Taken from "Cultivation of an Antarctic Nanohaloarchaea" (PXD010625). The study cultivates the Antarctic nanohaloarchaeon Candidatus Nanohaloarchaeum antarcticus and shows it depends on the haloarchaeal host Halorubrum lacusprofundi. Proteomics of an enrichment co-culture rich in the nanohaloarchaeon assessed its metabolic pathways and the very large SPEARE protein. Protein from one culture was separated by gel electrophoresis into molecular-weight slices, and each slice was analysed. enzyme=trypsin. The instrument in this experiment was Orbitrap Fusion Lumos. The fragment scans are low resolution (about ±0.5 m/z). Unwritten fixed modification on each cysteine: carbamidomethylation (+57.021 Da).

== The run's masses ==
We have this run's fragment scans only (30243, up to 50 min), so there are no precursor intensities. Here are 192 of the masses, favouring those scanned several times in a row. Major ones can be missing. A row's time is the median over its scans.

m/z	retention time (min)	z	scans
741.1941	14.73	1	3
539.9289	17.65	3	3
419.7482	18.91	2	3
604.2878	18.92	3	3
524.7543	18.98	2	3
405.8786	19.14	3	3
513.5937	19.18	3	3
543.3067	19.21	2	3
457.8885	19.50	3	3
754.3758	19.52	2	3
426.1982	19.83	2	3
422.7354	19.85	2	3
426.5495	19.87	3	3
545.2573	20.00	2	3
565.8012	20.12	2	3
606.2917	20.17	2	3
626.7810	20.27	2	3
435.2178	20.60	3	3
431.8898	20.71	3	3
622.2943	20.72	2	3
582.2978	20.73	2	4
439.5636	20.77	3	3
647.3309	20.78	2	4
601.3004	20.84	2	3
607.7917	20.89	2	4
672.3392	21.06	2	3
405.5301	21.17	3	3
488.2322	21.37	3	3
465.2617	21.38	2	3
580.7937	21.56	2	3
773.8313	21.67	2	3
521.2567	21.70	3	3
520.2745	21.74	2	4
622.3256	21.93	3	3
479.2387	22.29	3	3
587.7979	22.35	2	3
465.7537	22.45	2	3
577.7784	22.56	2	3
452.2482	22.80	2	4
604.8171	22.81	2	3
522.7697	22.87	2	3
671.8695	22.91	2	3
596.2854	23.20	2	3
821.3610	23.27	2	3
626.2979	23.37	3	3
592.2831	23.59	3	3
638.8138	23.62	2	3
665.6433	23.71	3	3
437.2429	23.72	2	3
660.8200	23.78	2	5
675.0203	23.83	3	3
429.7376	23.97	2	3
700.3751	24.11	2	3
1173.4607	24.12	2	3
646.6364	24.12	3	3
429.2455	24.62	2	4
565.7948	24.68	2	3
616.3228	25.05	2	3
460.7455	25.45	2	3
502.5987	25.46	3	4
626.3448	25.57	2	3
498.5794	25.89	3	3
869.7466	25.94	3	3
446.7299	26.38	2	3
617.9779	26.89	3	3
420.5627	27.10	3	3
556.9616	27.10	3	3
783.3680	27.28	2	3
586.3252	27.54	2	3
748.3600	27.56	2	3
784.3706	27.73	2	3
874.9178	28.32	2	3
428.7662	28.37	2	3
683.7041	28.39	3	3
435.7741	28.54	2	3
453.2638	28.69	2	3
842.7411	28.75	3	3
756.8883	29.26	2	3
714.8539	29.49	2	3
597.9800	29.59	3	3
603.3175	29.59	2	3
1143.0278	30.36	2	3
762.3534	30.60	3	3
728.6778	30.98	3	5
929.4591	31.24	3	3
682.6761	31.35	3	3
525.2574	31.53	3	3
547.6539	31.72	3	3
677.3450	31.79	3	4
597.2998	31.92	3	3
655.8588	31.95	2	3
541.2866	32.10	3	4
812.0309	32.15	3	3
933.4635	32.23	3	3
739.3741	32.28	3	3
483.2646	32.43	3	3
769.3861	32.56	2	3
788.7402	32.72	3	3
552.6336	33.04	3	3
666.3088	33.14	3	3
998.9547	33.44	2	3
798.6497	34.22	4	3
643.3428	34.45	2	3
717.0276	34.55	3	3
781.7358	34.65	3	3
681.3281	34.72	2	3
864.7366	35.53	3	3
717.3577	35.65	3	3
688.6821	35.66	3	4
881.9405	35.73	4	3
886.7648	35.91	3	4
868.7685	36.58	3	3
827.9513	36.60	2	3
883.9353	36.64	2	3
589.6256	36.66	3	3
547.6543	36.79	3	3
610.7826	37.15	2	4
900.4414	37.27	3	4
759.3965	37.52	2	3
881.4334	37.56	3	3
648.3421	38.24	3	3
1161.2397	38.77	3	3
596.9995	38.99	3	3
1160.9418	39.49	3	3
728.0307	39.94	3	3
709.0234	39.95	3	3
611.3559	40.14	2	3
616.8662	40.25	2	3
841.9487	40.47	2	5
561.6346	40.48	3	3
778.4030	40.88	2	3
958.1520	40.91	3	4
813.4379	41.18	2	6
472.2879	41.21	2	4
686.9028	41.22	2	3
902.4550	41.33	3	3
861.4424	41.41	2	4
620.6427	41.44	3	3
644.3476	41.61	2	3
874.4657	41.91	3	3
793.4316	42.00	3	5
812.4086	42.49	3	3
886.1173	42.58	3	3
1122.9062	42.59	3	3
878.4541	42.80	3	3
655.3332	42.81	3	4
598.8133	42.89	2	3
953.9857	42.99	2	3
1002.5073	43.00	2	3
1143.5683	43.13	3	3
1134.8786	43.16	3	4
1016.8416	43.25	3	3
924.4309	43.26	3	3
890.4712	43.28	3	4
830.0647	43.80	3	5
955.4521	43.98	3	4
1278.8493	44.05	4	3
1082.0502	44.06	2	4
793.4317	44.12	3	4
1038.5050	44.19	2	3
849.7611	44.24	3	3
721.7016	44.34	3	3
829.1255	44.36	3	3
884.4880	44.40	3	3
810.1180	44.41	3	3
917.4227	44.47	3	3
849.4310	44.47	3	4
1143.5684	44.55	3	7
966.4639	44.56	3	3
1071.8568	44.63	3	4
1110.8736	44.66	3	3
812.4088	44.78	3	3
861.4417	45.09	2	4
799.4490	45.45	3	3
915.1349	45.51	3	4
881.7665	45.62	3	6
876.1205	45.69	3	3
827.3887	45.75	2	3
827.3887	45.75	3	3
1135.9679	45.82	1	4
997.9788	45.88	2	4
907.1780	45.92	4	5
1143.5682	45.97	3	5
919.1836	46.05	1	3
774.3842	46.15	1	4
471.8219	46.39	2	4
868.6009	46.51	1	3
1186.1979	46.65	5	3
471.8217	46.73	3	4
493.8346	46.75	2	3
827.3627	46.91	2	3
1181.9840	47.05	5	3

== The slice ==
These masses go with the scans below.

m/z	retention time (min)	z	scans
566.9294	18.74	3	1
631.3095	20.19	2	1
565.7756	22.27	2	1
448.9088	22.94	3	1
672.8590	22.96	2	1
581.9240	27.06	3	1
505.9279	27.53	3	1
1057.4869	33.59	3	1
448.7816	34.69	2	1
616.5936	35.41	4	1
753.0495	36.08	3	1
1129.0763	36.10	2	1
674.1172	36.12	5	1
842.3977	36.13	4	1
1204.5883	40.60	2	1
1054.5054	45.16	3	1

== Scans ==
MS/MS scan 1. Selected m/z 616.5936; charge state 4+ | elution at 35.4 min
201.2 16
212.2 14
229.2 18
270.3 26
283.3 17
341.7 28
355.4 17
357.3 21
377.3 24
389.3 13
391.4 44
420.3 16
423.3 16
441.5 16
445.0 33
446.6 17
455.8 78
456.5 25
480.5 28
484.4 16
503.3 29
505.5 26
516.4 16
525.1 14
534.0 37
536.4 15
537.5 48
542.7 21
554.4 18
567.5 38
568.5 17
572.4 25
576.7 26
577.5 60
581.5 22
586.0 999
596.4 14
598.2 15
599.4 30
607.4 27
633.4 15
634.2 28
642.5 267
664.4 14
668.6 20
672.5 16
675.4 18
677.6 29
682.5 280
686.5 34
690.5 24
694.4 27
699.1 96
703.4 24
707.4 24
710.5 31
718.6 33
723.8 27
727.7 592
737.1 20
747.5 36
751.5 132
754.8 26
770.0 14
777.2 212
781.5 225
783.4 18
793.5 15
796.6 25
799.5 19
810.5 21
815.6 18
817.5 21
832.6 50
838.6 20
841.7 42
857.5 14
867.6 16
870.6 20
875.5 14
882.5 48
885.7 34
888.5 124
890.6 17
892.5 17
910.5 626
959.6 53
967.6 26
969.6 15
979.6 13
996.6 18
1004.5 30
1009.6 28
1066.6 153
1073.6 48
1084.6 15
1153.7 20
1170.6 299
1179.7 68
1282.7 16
Proposed peptides: {"TVRPIDVEVGLLPNAHGSALFTR with an M+1 precursor": "99%"}
Peaks accounted for:
* 607.4 = y5
* 694.4 = y6
* 751.5 = y7
* 888.5 = y8
* 959.6 = y9
* 1073.6 = y10
* 1170.6 = y11
* 586.0 = y11++
* 642.5 = y12++
* 699.1 = y13++
* 727.7 = y14++
* 777.2 = y15++
* 841.7 = y16++
* 357.3 = b3
* 567.5 = b5
* 682.5 = b6
* 341.7 = b6++
* 781.5 = b7
* 910.5 = b8
* 455.8 = b8++
* 1009.6 = b9
* 505.5 = b9++
* 1066.6 = b10
* 534.0 = b10++
* 1179.7 = b11
* 1153.7 = y11-NH3
* 568.5 = b5 isotope

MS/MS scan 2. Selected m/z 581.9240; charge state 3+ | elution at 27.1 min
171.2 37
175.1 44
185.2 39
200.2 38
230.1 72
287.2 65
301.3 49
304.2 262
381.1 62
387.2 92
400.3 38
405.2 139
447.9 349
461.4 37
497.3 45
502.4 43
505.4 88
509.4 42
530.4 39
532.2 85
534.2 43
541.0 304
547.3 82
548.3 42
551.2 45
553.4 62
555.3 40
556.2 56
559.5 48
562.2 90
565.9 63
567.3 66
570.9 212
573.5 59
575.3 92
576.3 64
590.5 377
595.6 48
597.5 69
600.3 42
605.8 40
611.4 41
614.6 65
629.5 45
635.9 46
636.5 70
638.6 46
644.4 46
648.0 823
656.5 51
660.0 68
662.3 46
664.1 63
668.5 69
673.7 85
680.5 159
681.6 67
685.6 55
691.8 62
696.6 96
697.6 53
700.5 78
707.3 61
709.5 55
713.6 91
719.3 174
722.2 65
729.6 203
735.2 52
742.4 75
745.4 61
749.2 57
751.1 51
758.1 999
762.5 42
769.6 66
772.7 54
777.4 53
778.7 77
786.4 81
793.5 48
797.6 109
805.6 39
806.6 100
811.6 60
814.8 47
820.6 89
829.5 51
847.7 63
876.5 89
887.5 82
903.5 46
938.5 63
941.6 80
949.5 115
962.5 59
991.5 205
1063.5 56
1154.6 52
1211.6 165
Proposed peptides: {"DNGYDVADYRGVDER": "99%"}
Peaks accounted for:
* 175.1 = y1
* 304.2 = y2
* 575.3 = y5
* 447.9 = y7++
* 505.4 = y8++
* 541.0 = y9++
* 590.5 = y10++
* 648.0 = y11++
* 729.6 = y12++
* 758.1 = y13++
* 230.1 = b2
* 664.1 = b6
* 735.2 = b7
* 876.5 = y7-H2O
* 547.3 = b5-H2O
* 532.2 = y9-NH3++ or y9-H2O++

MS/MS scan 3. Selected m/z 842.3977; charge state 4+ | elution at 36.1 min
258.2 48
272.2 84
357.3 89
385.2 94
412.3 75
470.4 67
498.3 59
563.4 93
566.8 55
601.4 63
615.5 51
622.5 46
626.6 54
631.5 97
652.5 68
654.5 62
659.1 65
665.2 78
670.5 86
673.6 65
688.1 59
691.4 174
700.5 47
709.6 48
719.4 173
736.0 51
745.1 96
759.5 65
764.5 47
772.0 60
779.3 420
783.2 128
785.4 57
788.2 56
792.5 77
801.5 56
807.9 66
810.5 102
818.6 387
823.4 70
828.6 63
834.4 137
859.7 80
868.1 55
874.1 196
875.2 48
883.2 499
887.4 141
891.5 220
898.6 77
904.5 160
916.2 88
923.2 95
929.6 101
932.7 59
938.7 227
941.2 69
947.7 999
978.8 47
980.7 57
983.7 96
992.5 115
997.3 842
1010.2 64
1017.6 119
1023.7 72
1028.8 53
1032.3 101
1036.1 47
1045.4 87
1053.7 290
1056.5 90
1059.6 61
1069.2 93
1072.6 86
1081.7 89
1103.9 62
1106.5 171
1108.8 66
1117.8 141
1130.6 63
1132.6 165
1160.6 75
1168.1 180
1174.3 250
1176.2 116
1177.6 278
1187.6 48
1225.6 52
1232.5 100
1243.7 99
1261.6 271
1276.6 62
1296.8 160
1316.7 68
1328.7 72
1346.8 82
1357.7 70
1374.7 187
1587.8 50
Proposed peptides: {"EKVDDTSELDELVEEAEEVRSEASQHHQK": "99%"}
Peaks accounted for:
* 412.3 = y3
* 764.5 = y6
* 783.2 = y13++
* 818.6 = y14++
* 883.2 = y15++
* 947.7 = y16++
* 997.3 = y17++
* 1053.7 = y18++
* 1232.5 = y21++
* 1296.8 = y22++
* 357.3 = b3
* 904.5 = b8
* 1017.6 = b9
* 1132.6 = b10
* 1261.6 = b11
* 631.5 = b11++
* 1374.7 = b12
* 874.1 = y15-H2O++
* 938.7 = y16-H2O++
* 670.5 = b6-H2O
* 887.4 = b8-NH3
* 1243.7 = b11-H2O
* 1357.7 = b12-NH3

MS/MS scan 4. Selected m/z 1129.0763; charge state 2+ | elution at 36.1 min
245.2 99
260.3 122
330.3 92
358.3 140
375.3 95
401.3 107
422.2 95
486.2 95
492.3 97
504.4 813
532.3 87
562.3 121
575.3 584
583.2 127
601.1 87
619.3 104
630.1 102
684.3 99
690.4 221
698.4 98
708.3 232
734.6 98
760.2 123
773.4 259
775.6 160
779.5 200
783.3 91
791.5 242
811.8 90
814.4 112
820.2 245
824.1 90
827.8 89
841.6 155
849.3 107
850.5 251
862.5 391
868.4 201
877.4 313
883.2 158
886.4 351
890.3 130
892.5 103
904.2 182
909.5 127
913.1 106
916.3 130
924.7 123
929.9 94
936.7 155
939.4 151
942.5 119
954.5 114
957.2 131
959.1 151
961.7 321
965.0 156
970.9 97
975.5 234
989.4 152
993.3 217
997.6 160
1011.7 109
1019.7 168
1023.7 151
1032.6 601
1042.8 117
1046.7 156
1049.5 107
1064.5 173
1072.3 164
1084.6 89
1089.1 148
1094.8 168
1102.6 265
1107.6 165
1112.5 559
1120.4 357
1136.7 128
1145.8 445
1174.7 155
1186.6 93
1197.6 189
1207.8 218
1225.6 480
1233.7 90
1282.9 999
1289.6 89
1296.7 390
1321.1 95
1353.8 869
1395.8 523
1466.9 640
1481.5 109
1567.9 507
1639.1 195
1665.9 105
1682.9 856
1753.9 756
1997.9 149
Proposed peptides: {"SGETEDATIAHLAVATDAPFIK": "99%"}
Peaks accounted for:
* 260.3 = y2
* 504.4 = y4
* 575.3 = y5
* 690.4 = y6
* 862.5 = y8
* 961.7 = y9
* 1032.6 = y10
* 1145.8 = y11
* 1282.9 = y12
* 1353.8 = y13
* 1466.9 = y14
* 1567.9 = y15
* 1639.1 = y16
* 820.2 = y16++
* 375.3 = b4
* 619.3 = b6
* 975.5 = b10
* 1112.5 = b11
* 1225.6 = b12
* 1296.7 = b13
* 1395.8 = b14
* 698.4 = b14++
* 1682.9 = b17
* 1997.9 = b20
* 486.2 = b5-H2O
* 773.4 = b8-H2O
* 1084.6 = a11
* 1197.6 = a12
* 791.5 = y7 or b8
* 877.4 = y17++ or b18++
* 1753.9 = b18 or y17
* 1120.4 = prec-H2O++

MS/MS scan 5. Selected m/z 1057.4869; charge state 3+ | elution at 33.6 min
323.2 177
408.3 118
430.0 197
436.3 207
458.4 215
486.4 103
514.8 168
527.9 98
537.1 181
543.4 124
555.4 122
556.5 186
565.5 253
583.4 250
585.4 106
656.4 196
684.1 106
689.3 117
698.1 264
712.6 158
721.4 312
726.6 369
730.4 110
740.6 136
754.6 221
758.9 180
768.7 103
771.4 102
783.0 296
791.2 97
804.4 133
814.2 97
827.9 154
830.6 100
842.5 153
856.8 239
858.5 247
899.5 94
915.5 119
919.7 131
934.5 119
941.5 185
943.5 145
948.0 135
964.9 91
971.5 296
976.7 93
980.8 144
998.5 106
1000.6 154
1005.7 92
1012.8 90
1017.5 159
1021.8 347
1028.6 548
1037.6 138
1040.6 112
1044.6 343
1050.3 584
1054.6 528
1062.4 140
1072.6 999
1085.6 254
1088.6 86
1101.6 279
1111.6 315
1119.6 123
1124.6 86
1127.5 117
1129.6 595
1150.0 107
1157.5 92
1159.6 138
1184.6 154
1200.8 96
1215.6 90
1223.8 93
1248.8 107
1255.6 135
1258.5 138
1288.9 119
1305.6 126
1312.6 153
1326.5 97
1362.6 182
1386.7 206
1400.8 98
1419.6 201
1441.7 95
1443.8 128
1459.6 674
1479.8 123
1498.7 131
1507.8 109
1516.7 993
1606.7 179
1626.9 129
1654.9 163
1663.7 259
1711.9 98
Proposed peptides: no peptide assigned

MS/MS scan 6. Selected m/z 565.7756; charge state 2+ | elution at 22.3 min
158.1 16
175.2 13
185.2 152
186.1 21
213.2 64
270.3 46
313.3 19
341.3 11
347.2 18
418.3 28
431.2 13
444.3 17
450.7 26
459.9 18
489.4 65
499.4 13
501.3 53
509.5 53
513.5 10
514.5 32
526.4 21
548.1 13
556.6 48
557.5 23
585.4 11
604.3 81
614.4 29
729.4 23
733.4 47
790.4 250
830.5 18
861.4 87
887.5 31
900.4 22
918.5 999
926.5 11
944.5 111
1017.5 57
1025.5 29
Proposed peptides: {"LVGAGEDAAGDR": "99%"}
Peaks accounted for:
* 175.2 = y1
* 347.2 = y3
* 418.3 = y4
* 489.4 = y5
* 604.3 = y6
* 733.4 = y7
* 790.4 = y8
* 861.4 = y9
* 918.5 = y10
* 1017.5 = y11
* 213.2 = b2
* 270.3 = b3
* 341.3 = b4
* 900.4 = y10-H2O
* 450.7 = y10-H2O++
* 185.2 = a2
* 614.4 = a7

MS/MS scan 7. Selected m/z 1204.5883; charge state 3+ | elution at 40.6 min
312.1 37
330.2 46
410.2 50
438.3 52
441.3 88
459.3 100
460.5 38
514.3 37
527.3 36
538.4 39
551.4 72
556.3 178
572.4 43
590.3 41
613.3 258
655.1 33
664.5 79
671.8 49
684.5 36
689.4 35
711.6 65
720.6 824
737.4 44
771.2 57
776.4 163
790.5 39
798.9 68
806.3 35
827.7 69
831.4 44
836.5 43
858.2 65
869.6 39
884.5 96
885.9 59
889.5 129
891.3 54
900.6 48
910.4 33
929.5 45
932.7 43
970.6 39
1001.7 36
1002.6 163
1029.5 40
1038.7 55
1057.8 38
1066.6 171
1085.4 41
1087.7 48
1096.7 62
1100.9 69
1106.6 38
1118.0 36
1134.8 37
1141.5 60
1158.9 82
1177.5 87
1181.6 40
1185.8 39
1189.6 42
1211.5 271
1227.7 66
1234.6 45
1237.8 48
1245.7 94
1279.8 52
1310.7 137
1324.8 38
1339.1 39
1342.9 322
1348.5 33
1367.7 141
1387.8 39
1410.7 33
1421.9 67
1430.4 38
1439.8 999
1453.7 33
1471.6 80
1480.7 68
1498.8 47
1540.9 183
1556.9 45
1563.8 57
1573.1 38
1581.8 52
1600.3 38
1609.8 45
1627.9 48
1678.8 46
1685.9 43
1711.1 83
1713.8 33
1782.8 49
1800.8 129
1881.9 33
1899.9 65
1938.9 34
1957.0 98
Proposed peptides: {"ETVEMPLEHPDMFEDVGITPPSGVLLYGPPGTGK with an M+2 precursor": "99%"}
Peaks accounted for:
* 556.3 = y6
* 613.3 = y7
* 776.4 = y8
* 889.5 = y9
* 1002.6 = y10
* 1158.9 = y12
* 1245.7 = y13
* 1342.9 = y14
* 1439.8 = y15
* 720.6 = y15++
* 1540.9 = y16
* 827.7 = y17++
* 1711.1 = y18
* 330.2 = b3
* 590.3 = b5
* 929.5 = b8
* 1066.6 = b9
* 1556.9 = b13
* 1685.9 = b14
* 1800.8 = b15
* 1899.9 = b16
* 1957.0 = b17
* 1134.8 = b20++
* 538.4 = y6-H2O
* 1227.7 = y13-H2O
* 1324.8 = y14-H2O
* 1421.9 = y15-H2O
* 312.1 = b3-H2O
* 572.4 = b5-H2O
* 1782.8 = b15-H2O
* 1881.9 = b16-H2O
* 1938.9 = b17-H2O
* 441.3 = y5-H2O or b4-H2O
* 459.3 = y5 or b4

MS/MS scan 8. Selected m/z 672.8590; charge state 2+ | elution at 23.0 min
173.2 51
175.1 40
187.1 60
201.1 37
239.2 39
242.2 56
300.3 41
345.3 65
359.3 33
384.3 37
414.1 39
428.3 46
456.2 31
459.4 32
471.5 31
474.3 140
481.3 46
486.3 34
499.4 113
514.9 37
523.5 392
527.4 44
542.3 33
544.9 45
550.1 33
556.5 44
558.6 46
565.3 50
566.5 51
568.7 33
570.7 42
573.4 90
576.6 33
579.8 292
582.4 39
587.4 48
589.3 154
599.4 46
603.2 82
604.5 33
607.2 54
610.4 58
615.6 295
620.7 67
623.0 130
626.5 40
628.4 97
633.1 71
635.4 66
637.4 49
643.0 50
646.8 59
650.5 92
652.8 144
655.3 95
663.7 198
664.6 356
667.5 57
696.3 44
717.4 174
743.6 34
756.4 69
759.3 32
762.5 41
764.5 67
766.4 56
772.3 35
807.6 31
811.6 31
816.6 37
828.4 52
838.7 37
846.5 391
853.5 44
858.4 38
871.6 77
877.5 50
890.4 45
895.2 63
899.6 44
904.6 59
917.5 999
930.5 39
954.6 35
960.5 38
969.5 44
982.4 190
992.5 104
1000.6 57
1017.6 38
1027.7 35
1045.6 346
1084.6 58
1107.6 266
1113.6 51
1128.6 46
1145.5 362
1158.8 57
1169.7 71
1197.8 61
Proposed peptides: {"DALKAEKDEIGR": "99%"}
Peaks accounted for:
* 175.1 = y1
* 345.3 = y3
* 474.3 = y4
* 589.3 = y5
* 717.4 = y6
* 846.5 = y7
* 917.5 = y8
* 1045.6 = y9
* 523.5 = y9++
* 1158.8 = y10
* 579.8 = y10++
* 615.6 = y11++
* 187.1 = b2
* 300.3 = b3
* 428.3 = b4
* 499.4 = b5
* 628.4 = b6
* 756.4 = b7
* 871.6 = b8
* 1000.6 = b9
* 1113.6 = b10
* 899.6 = y8-H2O
* 1027.7 = y9-H2O
* 481.3 = b5-H2O
* 610.4 = b6-H2O
* 853.5 = b8-H2O
* 982.4 = b9-H2O
* 663.7 = prec-H2O++

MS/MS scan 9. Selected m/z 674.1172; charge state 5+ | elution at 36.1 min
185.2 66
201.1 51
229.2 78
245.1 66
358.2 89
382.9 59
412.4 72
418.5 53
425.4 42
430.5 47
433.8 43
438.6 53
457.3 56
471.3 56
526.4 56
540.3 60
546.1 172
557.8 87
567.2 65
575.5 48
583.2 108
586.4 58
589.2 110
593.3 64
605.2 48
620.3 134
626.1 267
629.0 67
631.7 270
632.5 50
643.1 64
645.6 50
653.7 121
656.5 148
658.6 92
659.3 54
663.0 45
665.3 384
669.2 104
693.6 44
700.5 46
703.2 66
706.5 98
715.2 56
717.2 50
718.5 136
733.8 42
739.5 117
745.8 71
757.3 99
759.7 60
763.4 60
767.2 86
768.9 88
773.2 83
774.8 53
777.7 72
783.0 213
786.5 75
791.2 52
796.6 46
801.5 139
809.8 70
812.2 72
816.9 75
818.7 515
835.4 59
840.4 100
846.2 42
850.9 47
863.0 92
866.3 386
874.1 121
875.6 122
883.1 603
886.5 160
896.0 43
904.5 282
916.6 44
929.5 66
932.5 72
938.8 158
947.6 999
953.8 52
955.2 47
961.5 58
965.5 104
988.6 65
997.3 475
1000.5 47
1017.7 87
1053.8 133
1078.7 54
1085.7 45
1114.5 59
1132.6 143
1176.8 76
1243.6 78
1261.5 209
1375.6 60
Same neutral mass as scan 3, at another charge and at about the same time. The peaks in common include scan 3's b11++, y3, y13++, y14++, y15++, y16++, y17++ and y18++.
Proposed peptides: {"EKVDDTSELDELVEEAEEVRSEASQHHQK": "99%"}
Peaks accounted for:
* 412.4 = y3
* 835.4 = y7
* 718.5 = y12++
* 783.0 = y13++
* 818.7 = y14++
* 546.1 = y14+++
* 883.1 = y15++
* 589.2 = y15+++
* 947.6 = y16++
* 997.3 = y17++
* 665.3 = y17+++
* 1053.8 = y18++
* 904.5 = b8
* 1017.7 = b9
* 1132.6 = b10
* 1261.5 = b11
* 631.7 = b11++
* 866.3 = b15++
* 874.1 = y15-H2O++
* 757.3 = b7-H2O
* 886.5 = b8-H2O
* 1000.5 = b9-NH3
* 1114.5 = b10-H2O
* 1243.6 = b11-H2O

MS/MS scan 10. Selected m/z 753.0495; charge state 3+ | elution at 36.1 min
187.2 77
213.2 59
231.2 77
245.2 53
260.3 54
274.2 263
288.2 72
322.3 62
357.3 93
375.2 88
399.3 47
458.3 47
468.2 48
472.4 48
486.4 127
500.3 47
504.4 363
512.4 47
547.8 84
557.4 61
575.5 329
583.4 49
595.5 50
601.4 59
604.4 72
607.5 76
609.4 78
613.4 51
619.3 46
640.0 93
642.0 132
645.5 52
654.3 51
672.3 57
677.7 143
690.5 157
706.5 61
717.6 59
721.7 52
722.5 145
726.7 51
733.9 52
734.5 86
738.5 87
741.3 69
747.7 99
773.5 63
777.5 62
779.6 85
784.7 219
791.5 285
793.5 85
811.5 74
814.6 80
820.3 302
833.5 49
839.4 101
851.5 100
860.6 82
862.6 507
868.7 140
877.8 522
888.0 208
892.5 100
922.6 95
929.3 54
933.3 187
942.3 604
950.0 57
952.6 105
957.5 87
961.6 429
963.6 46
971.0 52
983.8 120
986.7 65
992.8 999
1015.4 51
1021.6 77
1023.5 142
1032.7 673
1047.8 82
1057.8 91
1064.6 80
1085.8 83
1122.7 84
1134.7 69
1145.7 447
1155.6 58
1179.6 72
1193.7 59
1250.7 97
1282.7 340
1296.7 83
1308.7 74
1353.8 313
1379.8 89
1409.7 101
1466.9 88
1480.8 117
The same neutral mass as scan 4, at another charge and at about the same time. Shared peaks include scan 4's y6, y8, y9, y10, y11, y12, y13 and y16++.
Proposed peptides: {"SGETEDATIAHLAVATDAPFIK": "99%"}
Peaks accounted for:
* 260.3 = y2
* 504.4 = y4
* 575.5 = y5
* 690.5 = y6
* 791.5 = y7
* 862.6 = y8
* 961.6 = y9
* 1032.7 = y10
* 1145.7 = y11
* 1282.7 = y12
* 642.0 = y12++
* 1353.8 = y13
* 677.7 = y13++
* 820.3 = y16++
* 942.3 = y18++
* 992.8 = y19++
* 1085.8 = y21++
* 274.2 = b3
* 375.2 = b4
* 619.3 = b6
* 613.4 = b12++
* 1296.7 = b13
* 983.8 = y19-H2O++
* 357.3 = b4-H2O
* 601.4 = b6-H2O
* 672.3 = b7-H2O
* 957.5 = b10-H2O
* 604.4 = b12-H2O++
* 640.0 = b13-H2O++
* 486.4 = b5-H2O or y4-H2O
* 784.7 = y15++ or b16++
* 868.7 = b18-H2O++ or y17-H2O++
* 877.8 = y17++ or b18++
* 1466.9 = y14 or b15

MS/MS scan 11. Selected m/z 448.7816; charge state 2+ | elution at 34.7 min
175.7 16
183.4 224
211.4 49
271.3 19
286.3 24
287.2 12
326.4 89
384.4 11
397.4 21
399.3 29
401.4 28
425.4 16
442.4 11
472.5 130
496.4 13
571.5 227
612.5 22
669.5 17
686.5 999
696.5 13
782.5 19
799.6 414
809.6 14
Proposed peptides: {"PIDVAIIR": "98%"}
Peaks accounted for:
* 401.4 = y3
* 472.5 = y4
* 571.5 = y5
* 286.3 = y5++
* 686.5 = y6
* 799.6 = y7
* 211.4 = b2
* 326.4 = b3
* 496.4 = b5
* 183.4 = a2
* 397.4 = a4

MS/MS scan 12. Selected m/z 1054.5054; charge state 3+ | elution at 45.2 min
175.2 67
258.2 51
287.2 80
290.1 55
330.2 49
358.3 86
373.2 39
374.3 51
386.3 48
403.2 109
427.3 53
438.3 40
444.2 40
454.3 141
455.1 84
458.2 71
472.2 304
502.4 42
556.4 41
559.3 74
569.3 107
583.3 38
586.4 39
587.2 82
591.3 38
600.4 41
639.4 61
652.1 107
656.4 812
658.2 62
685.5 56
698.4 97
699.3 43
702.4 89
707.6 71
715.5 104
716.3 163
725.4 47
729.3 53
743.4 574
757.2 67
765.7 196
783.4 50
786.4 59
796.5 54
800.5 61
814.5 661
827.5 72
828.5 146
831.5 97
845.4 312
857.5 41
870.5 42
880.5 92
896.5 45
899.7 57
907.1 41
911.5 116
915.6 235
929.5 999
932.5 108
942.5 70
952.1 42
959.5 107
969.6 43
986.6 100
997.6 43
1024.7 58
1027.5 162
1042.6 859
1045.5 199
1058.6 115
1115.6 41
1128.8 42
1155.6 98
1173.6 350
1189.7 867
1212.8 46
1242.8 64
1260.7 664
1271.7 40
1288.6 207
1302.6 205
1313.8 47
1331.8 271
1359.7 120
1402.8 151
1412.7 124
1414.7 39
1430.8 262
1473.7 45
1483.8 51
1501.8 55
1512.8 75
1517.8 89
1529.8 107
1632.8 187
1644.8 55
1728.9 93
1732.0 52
Proposed peptides: {"TGQANPFESLQEQVDDAAAFLDASPGVLDR": "99%"}
Peaks accounted for:
* 175.2 = y1
* 290.1 = y2
* 403.2 = y3
* 502.4 = y4
* 559.3 = y5
* 656.4 = y6
* 743.4 = y7
* 814.5 = y8
* 929.5 = y9
* 1042.6 = y10
* 1189.7 = y11
* 1260.7 = y12
* 1331.8 = y13
* 1517.8 = y15
* 1632.8 = y16
* 1732.0 = y17
* 1115.6 = y21++
* 287.2 = b3
* 358.3 = b4
* 472.2 = b5
* 569.3 = b6
* 716.3 = b7
* 845.4 = b8
* 932.5 = b9
* 1045.5 = b10
* 1173.6 = b11
* 1302.6 = b12
* 652.1 = b12++
* 1430.8 = b13
* 1529.8 = b14
* 1644.8 = b15
* 880.5 = b16++
* 386.3 = y3-NH3
* 639.4 = y6-NH3
* 725.4 = y7-H2O
* 796.5 = y8-H2O
* 911.5 = y9-H2O
* 1242.8 = y12-H2O
* 1313.8 = y13-H2O
* 857.5 = y17-H2O++
* 454.3 = b5-H2O
* 698.4 = b7-H2O
* 827.5 = b8-H2O
* 828.5 = b8-NH3
* 1027.5 = b10-H2O
* 1155.6 = b11-H2O
* 1412.7 = b13-H2O
* 907.1 = b17-H2O++
* 942.5 = b18-H2O++
* 330.2 = a4
* 444.2 = a5
* 1501.8 = a14
* 1402.8 = y14 or y26++

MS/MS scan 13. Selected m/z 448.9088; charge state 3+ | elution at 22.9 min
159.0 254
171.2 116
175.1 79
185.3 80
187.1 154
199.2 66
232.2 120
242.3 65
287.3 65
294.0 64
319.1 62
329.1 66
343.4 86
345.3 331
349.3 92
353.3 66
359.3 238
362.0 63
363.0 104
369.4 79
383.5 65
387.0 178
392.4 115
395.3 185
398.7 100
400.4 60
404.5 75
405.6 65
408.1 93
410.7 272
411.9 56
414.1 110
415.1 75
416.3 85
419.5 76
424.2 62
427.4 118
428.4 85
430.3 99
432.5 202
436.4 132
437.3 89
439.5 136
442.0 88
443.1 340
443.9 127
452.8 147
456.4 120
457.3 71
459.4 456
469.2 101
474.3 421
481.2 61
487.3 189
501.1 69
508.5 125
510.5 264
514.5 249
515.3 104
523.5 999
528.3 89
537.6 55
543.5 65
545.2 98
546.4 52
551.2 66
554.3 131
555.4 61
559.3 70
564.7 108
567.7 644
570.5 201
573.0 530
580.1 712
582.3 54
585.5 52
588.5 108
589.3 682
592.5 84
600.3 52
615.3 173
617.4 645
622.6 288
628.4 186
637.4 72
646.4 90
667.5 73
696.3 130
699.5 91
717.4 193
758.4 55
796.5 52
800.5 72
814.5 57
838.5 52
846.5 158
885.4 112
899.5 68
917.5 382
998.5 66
The same neutral mass as scan 8, at another charge and at about the same time. Shared peaks include that scan's y4, y5, y6, y7, y8, y9++, y10++ and y11++.
Proposed peptides: {"DALKAEKDEIGR": "99%"}
Peaks accounted for:
* 175.1 = y1
* 232.2 = y2
* 345.3 = y3
* 474.3 = y4
* 589.3 = y5
* 717.4 = y6
* 359.3 = y6++
* 846.5 = y7
* 917.5 = y8
* 459.4 = y8++
* 523.5 = y9++
* 580.1 = y10++
* 615.3 = y11++
* 187.1 = b2
* 628.4 = b6
* 436.4 = b8++
* 899.5 = y8-H2O
* 427.4 = b8-H2O++
* 443.1 = prec-H2O+++

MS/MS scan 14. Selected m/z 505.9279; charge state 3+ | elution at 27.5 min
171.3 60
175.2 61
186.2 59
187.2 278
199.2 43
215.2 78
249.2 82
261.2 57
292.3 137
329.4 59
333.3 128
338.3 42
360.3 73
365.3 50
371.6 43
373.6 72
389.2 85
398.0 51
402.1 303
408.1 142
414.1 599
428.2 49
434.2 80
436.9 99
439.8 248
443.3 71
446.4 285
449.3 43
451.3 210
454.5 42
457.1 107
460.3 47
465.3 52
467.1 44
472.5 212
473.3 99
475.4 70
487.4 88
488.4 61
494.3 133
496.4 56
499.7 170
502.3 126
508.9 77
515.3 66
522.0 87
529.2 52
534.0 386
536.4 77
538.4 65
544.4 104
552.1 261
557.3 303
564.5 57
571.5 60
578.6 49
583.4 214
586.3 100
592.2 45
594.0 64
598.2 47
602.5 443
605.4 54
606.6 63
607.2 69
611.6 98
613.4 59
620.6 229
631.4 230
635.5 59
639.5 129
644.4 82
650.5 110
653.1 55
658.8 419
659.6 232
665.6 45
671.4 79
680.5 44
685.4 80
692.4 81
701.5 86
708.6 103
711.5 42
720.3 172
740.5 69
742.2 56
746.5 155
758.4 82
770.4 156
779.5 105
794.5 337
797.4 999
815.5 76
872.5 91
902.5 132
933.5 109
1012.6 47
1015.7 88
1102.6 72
Proposed peptides: {"FEHSLGVYHLASR": "99%"}
Peaks accounted for:
* 175.2 = y1
* 333.3 = y3
* 446.4 = y4
* 583.4 = y5
* 292.3 = y5++
* 746.5 = y6
* 902.5 = y8
* 1015.7 = y9
* 1102.6 = y10
* 552.1 = y10++
* 620.6 = y11++
* 770.4 = b7
* 933.5 = b8
* 611.6 = y11-H2O++
* 249.2 = a2
* 586.3 = a5
* 414.1 = b3 or y11+++

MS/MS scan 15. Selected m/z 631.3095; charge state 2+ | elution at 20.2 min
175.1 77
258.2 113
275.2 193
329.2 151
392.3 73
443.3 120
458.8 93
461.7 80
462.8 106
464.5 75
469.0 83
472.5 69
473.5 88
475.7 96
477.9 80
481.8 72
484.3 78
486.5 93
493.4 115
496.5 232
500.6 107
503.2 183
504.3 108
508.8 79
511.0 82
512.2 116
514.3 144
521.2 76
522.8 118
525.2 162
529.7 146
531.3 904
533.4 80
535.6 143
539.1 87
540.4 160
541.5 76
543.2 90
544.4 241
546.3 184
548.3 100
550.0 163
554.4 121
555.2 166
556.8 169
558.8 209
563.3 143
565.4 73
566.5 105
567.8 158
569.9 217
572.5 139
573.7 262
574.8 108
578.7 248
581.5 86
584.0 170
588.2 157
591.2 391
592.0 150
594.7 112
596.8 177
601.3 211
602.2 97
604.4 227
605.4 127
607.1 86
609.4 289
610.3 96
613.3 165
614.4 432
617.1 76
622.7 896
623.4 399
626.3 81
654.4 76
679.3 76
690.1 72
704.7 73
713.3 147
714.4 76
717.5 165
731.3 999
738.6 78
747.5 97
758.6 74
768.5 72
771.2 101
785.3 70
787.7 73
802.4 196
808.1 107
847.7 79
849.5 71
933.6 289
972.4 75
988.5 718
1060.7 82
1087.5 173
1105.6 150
Proposed peptides: {"RGDSVTDAPTSR": "95%"}
Peaks accounted for:
* 175.1 = y1
* 531.3 = y5
* 747.5 = y7
* 933.6 = y9
* 1105.6 = y11
* 329.2 = b3
* 731.3 = b7
* 802.4 = b8
* 1087.5 = b11
* 443.3 = y4-NH3
* 514.3 = y5-NH3
* 785.3 = b8-NH3
* 622.7 = prec-H2O++

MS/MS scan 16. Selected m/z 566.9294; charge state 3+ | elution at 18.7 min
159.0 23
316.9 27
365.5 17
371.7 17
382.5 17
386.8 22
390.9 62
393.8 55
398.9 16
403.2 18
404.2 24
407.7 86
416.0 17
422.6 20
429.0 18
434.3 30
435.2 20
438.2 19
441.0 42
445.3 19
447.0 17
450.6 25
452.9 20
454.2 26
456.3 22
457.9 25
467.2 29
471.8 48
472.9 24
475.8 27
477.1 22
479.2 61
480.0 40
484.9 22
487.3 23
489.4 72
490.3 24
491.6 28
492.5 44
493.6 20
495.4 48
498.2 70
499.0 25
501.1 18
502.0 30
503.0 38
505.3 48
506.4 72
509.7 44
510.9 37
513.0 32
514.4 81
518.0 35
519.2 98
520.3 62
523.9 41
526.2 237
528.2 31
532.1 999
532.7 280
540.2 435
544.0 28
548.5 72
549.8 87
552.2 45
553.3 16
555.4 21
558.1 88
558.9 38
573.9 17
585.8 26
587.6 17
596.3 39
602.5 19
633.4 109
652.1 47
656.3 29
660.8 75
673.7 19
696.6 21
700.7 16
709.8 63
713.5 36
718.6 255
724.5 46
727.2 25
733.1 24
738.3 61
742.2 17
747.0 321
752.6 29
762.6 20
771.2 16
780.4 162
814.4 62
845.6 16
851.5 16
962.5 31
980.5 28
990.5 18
Proposed peptides: no reliable match

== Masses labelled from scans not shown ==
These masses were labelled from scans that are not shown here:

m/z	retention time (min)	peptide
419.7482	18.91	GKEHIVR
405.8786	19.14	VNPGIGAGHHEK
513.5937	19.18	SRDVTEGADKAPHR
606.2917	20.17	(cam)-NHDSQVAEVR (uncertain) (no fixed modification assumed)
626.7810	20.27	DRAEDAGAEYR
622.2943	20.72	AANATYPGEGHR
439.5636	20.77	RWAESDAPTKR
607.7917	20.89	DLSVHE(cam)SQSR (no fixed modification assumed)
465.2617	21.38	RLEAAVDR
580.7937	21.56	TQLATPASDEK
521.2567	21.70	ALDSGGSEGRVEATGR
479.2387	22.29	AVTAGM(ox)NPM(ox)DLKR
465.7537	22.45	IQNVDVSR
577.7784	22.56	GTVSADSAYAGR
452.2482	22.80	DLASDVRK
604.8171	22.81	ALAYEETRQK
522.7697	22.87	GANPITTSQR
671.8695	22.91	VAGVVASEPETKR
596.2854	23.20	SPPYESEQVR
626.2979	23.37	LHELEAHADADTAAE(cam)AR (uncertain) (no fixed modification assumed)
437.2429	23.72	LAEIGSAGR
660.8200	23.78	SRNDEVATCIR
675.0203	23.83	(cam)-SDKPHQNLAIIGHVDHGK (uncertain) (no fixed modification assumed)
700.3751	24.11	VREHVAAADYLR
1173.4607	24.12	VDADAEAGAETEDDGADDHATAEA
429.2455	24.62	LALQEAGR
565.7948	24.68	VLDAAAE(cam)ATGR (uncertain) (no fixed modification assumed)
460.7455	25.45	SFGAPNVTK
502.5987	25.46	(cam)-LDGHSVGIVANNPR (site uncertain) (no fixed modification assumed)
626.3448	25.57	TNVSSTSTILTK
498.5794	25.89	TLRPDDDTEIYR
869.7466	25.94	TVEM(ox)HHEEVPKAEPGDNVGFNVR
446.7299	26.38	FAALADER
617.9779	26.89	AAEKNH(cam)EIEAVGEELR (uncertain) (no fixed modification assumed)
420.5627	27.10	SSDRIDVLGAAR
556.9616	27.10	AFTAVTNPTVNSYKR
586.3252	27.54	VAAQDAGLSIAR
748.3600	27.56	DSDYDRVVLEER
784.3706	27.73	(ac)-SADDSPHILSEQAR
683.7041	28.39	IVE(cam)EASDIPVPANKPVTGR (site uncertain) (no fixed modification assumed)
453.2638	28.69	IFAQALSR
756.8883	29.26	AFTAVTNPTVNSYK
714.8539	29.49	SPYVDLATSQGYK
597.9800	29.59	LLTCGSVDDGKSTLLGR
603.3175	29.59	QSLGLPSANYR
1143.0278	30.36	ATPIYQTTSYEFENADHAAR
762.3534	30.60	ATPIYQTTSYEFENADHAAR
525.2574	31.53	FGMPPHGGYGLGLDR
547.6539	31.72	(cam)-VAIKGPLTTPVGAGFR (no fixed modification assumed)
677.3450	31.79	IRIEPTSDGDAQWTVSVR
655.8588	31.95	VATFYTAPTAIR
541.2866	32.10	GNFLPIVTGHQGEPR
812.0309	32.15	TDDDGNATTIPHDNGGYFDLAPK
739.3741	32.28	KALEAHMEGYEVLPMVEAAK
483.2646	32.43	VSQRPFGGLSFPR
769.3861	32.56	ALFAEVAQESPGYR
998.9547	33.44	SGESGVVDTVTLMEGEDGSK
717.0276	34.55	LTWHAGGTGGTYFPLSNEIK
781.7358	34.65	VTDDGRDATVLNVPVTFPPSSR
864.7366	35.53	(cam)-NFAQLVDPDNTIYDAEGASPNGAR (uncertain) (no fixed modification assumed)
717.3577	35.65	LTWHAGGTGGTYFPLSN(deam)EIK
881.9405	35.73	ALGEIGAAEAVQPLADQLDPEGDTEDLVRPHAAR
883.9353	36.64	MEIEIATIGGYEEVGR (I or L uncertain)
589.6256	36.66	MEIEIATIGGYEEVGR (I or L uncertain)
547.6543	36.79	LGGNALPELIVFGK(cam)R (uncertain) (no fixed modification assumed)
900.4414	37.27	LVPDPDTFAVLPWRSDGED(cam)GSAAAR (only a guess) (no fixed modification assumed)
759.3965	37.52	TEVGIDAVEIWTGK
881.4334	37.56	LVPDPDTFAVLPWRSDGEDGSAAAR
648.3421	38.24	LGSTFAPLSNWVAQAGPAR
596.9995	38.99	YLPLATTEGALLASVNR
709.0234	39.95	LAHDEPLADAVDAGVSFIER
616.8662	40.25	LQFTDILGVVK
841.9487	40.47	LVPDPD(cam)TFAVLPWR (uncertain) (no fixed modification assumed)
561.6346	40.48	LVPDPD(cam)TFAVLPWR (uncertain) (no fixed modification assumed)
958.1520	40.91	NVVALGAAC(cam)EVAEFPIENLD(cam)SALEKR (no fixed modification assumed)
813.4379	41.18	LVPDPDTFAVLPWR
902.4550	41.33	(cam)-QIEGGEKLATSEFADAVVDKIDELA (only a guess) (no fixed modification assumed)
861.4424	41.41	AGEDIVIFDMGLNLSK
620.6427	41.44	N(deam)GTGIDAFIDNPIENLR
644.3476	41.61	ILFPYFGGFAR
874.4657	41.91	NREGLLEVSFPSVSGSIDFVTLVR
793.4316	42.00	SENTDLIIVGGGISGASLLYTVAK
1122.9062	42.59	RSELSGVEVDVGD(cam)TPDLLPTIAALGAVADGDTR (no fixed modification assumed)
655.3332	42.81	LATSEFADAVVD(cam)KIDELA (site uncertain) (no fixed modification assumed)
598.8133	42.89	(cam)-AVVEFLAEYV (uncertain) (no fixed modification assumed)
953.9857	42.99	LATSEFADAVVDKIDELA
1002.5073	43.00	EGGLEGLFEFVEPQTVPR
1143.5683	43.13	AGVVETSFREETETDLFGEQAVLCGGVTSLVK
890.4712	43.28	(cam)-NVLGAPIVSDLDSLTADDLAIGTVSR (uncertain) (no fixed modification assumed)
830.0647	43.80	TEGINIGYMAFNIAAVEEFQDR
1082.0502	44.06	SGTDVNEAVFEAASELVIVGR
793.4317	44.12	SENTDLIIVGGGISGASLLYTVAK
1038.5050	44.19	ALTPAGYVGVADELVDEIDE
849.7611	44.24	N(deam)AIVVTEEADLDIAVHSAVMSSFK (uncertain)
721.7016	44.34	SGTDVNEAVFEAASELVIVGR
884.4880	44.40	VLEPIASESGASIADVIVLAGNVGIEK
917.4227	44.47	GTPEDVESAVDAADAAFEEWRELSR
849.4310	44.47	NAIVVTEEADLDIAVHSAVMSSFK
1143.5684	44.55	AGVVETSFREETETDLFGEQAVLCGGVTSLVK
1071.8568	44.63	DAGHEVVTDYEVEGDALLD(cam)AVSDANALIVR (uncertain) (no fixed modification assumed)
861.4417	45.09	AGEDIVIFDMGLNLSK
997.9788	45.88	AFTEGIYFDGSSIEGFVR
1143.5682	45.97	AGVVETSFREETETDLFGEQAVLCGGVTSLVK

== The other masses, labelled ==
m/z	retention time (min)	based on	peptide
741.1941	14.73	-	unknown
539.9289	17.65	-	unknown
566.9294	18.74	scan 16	unknown
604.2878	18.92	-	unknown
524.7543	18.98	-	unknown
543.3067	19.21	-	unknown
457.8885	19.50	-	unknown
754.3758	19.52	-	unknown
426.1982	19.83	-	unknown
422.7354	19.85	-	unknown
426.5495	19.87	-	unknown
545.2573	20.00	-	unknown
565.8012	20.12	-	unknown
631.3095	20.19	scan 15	RGDSVTDAPTSR
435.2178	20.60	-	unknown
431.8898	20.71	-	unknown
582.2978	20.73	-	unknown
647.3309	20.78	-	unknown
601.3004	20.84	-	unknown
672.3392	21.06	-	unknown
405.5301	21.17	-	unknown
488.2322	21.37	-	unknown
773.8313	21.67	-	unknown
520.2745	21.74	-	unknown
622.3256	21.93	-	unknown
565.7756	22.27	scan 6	LVGAGEDAAGDR
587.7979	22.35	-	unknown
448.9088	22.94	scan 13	DALKAEKDEIGR
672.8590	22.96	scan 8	DALKAEKDEIGR
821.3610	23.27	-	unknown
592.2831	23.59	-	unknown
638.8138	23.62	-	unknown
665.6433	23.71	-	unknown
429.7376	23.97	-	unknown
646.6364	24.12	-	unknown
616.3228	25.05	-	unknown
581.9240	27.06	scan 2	DNGYDVADYRGVDER
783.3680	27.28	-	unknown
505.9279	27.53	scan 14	FEHSLGVYHLASR
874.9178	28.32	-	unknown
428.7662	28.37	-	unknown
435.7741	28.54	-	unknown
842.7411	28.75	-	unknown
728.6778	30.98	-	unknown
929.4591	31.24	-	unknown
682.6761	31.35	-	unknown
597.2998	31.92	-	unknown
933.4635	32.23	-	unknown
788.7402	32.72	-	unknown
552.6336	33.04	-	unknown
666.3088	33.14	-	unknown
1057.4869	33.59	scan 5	unknown
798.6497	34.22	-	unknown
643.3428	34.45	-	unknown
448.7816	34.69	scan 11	PIDVAIIR
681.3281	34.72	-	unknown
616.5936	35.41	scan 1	TVRPIDVEVGLLPNAHGSALFTR with an M+1 precursor
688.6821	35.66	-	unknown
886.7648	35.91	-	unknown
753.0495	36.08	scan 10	SGETEDATIAHLAVATDAPFIK
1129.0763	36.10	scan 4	SGETEDATIAHLAVATDAPFIK
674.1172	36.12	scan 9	EKVDDTSELDELVEEAEEVRSEASQHHQK
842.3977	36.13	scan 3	EKVDDTSELDELVEEAEEVRSEASQHHQK
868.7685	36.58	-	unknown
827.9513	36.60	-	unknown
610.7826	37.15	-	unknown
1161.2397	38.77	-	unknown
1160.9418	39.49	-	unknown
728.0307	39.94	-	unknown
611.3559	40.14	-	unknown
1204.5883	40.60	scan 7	ETVEMPLEHPDMFEDVGITPPSGVLLYGPPGTGK with an M+2 precursor
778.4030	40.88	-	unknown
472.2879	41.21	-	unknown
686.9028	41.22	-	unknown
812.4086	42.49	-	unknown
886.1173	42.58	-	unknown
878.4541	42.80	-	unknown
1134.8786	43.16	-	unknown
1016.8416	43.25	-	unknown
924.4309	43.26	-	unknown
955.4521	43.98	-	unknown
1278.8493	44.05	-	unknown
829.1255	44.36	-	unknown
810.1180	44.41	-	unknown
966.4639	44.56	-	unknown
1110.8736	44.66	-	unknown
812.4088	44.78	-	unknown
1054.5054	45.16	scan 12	TGQANPFESLQEQVDDAAAFLDASPGVLDR
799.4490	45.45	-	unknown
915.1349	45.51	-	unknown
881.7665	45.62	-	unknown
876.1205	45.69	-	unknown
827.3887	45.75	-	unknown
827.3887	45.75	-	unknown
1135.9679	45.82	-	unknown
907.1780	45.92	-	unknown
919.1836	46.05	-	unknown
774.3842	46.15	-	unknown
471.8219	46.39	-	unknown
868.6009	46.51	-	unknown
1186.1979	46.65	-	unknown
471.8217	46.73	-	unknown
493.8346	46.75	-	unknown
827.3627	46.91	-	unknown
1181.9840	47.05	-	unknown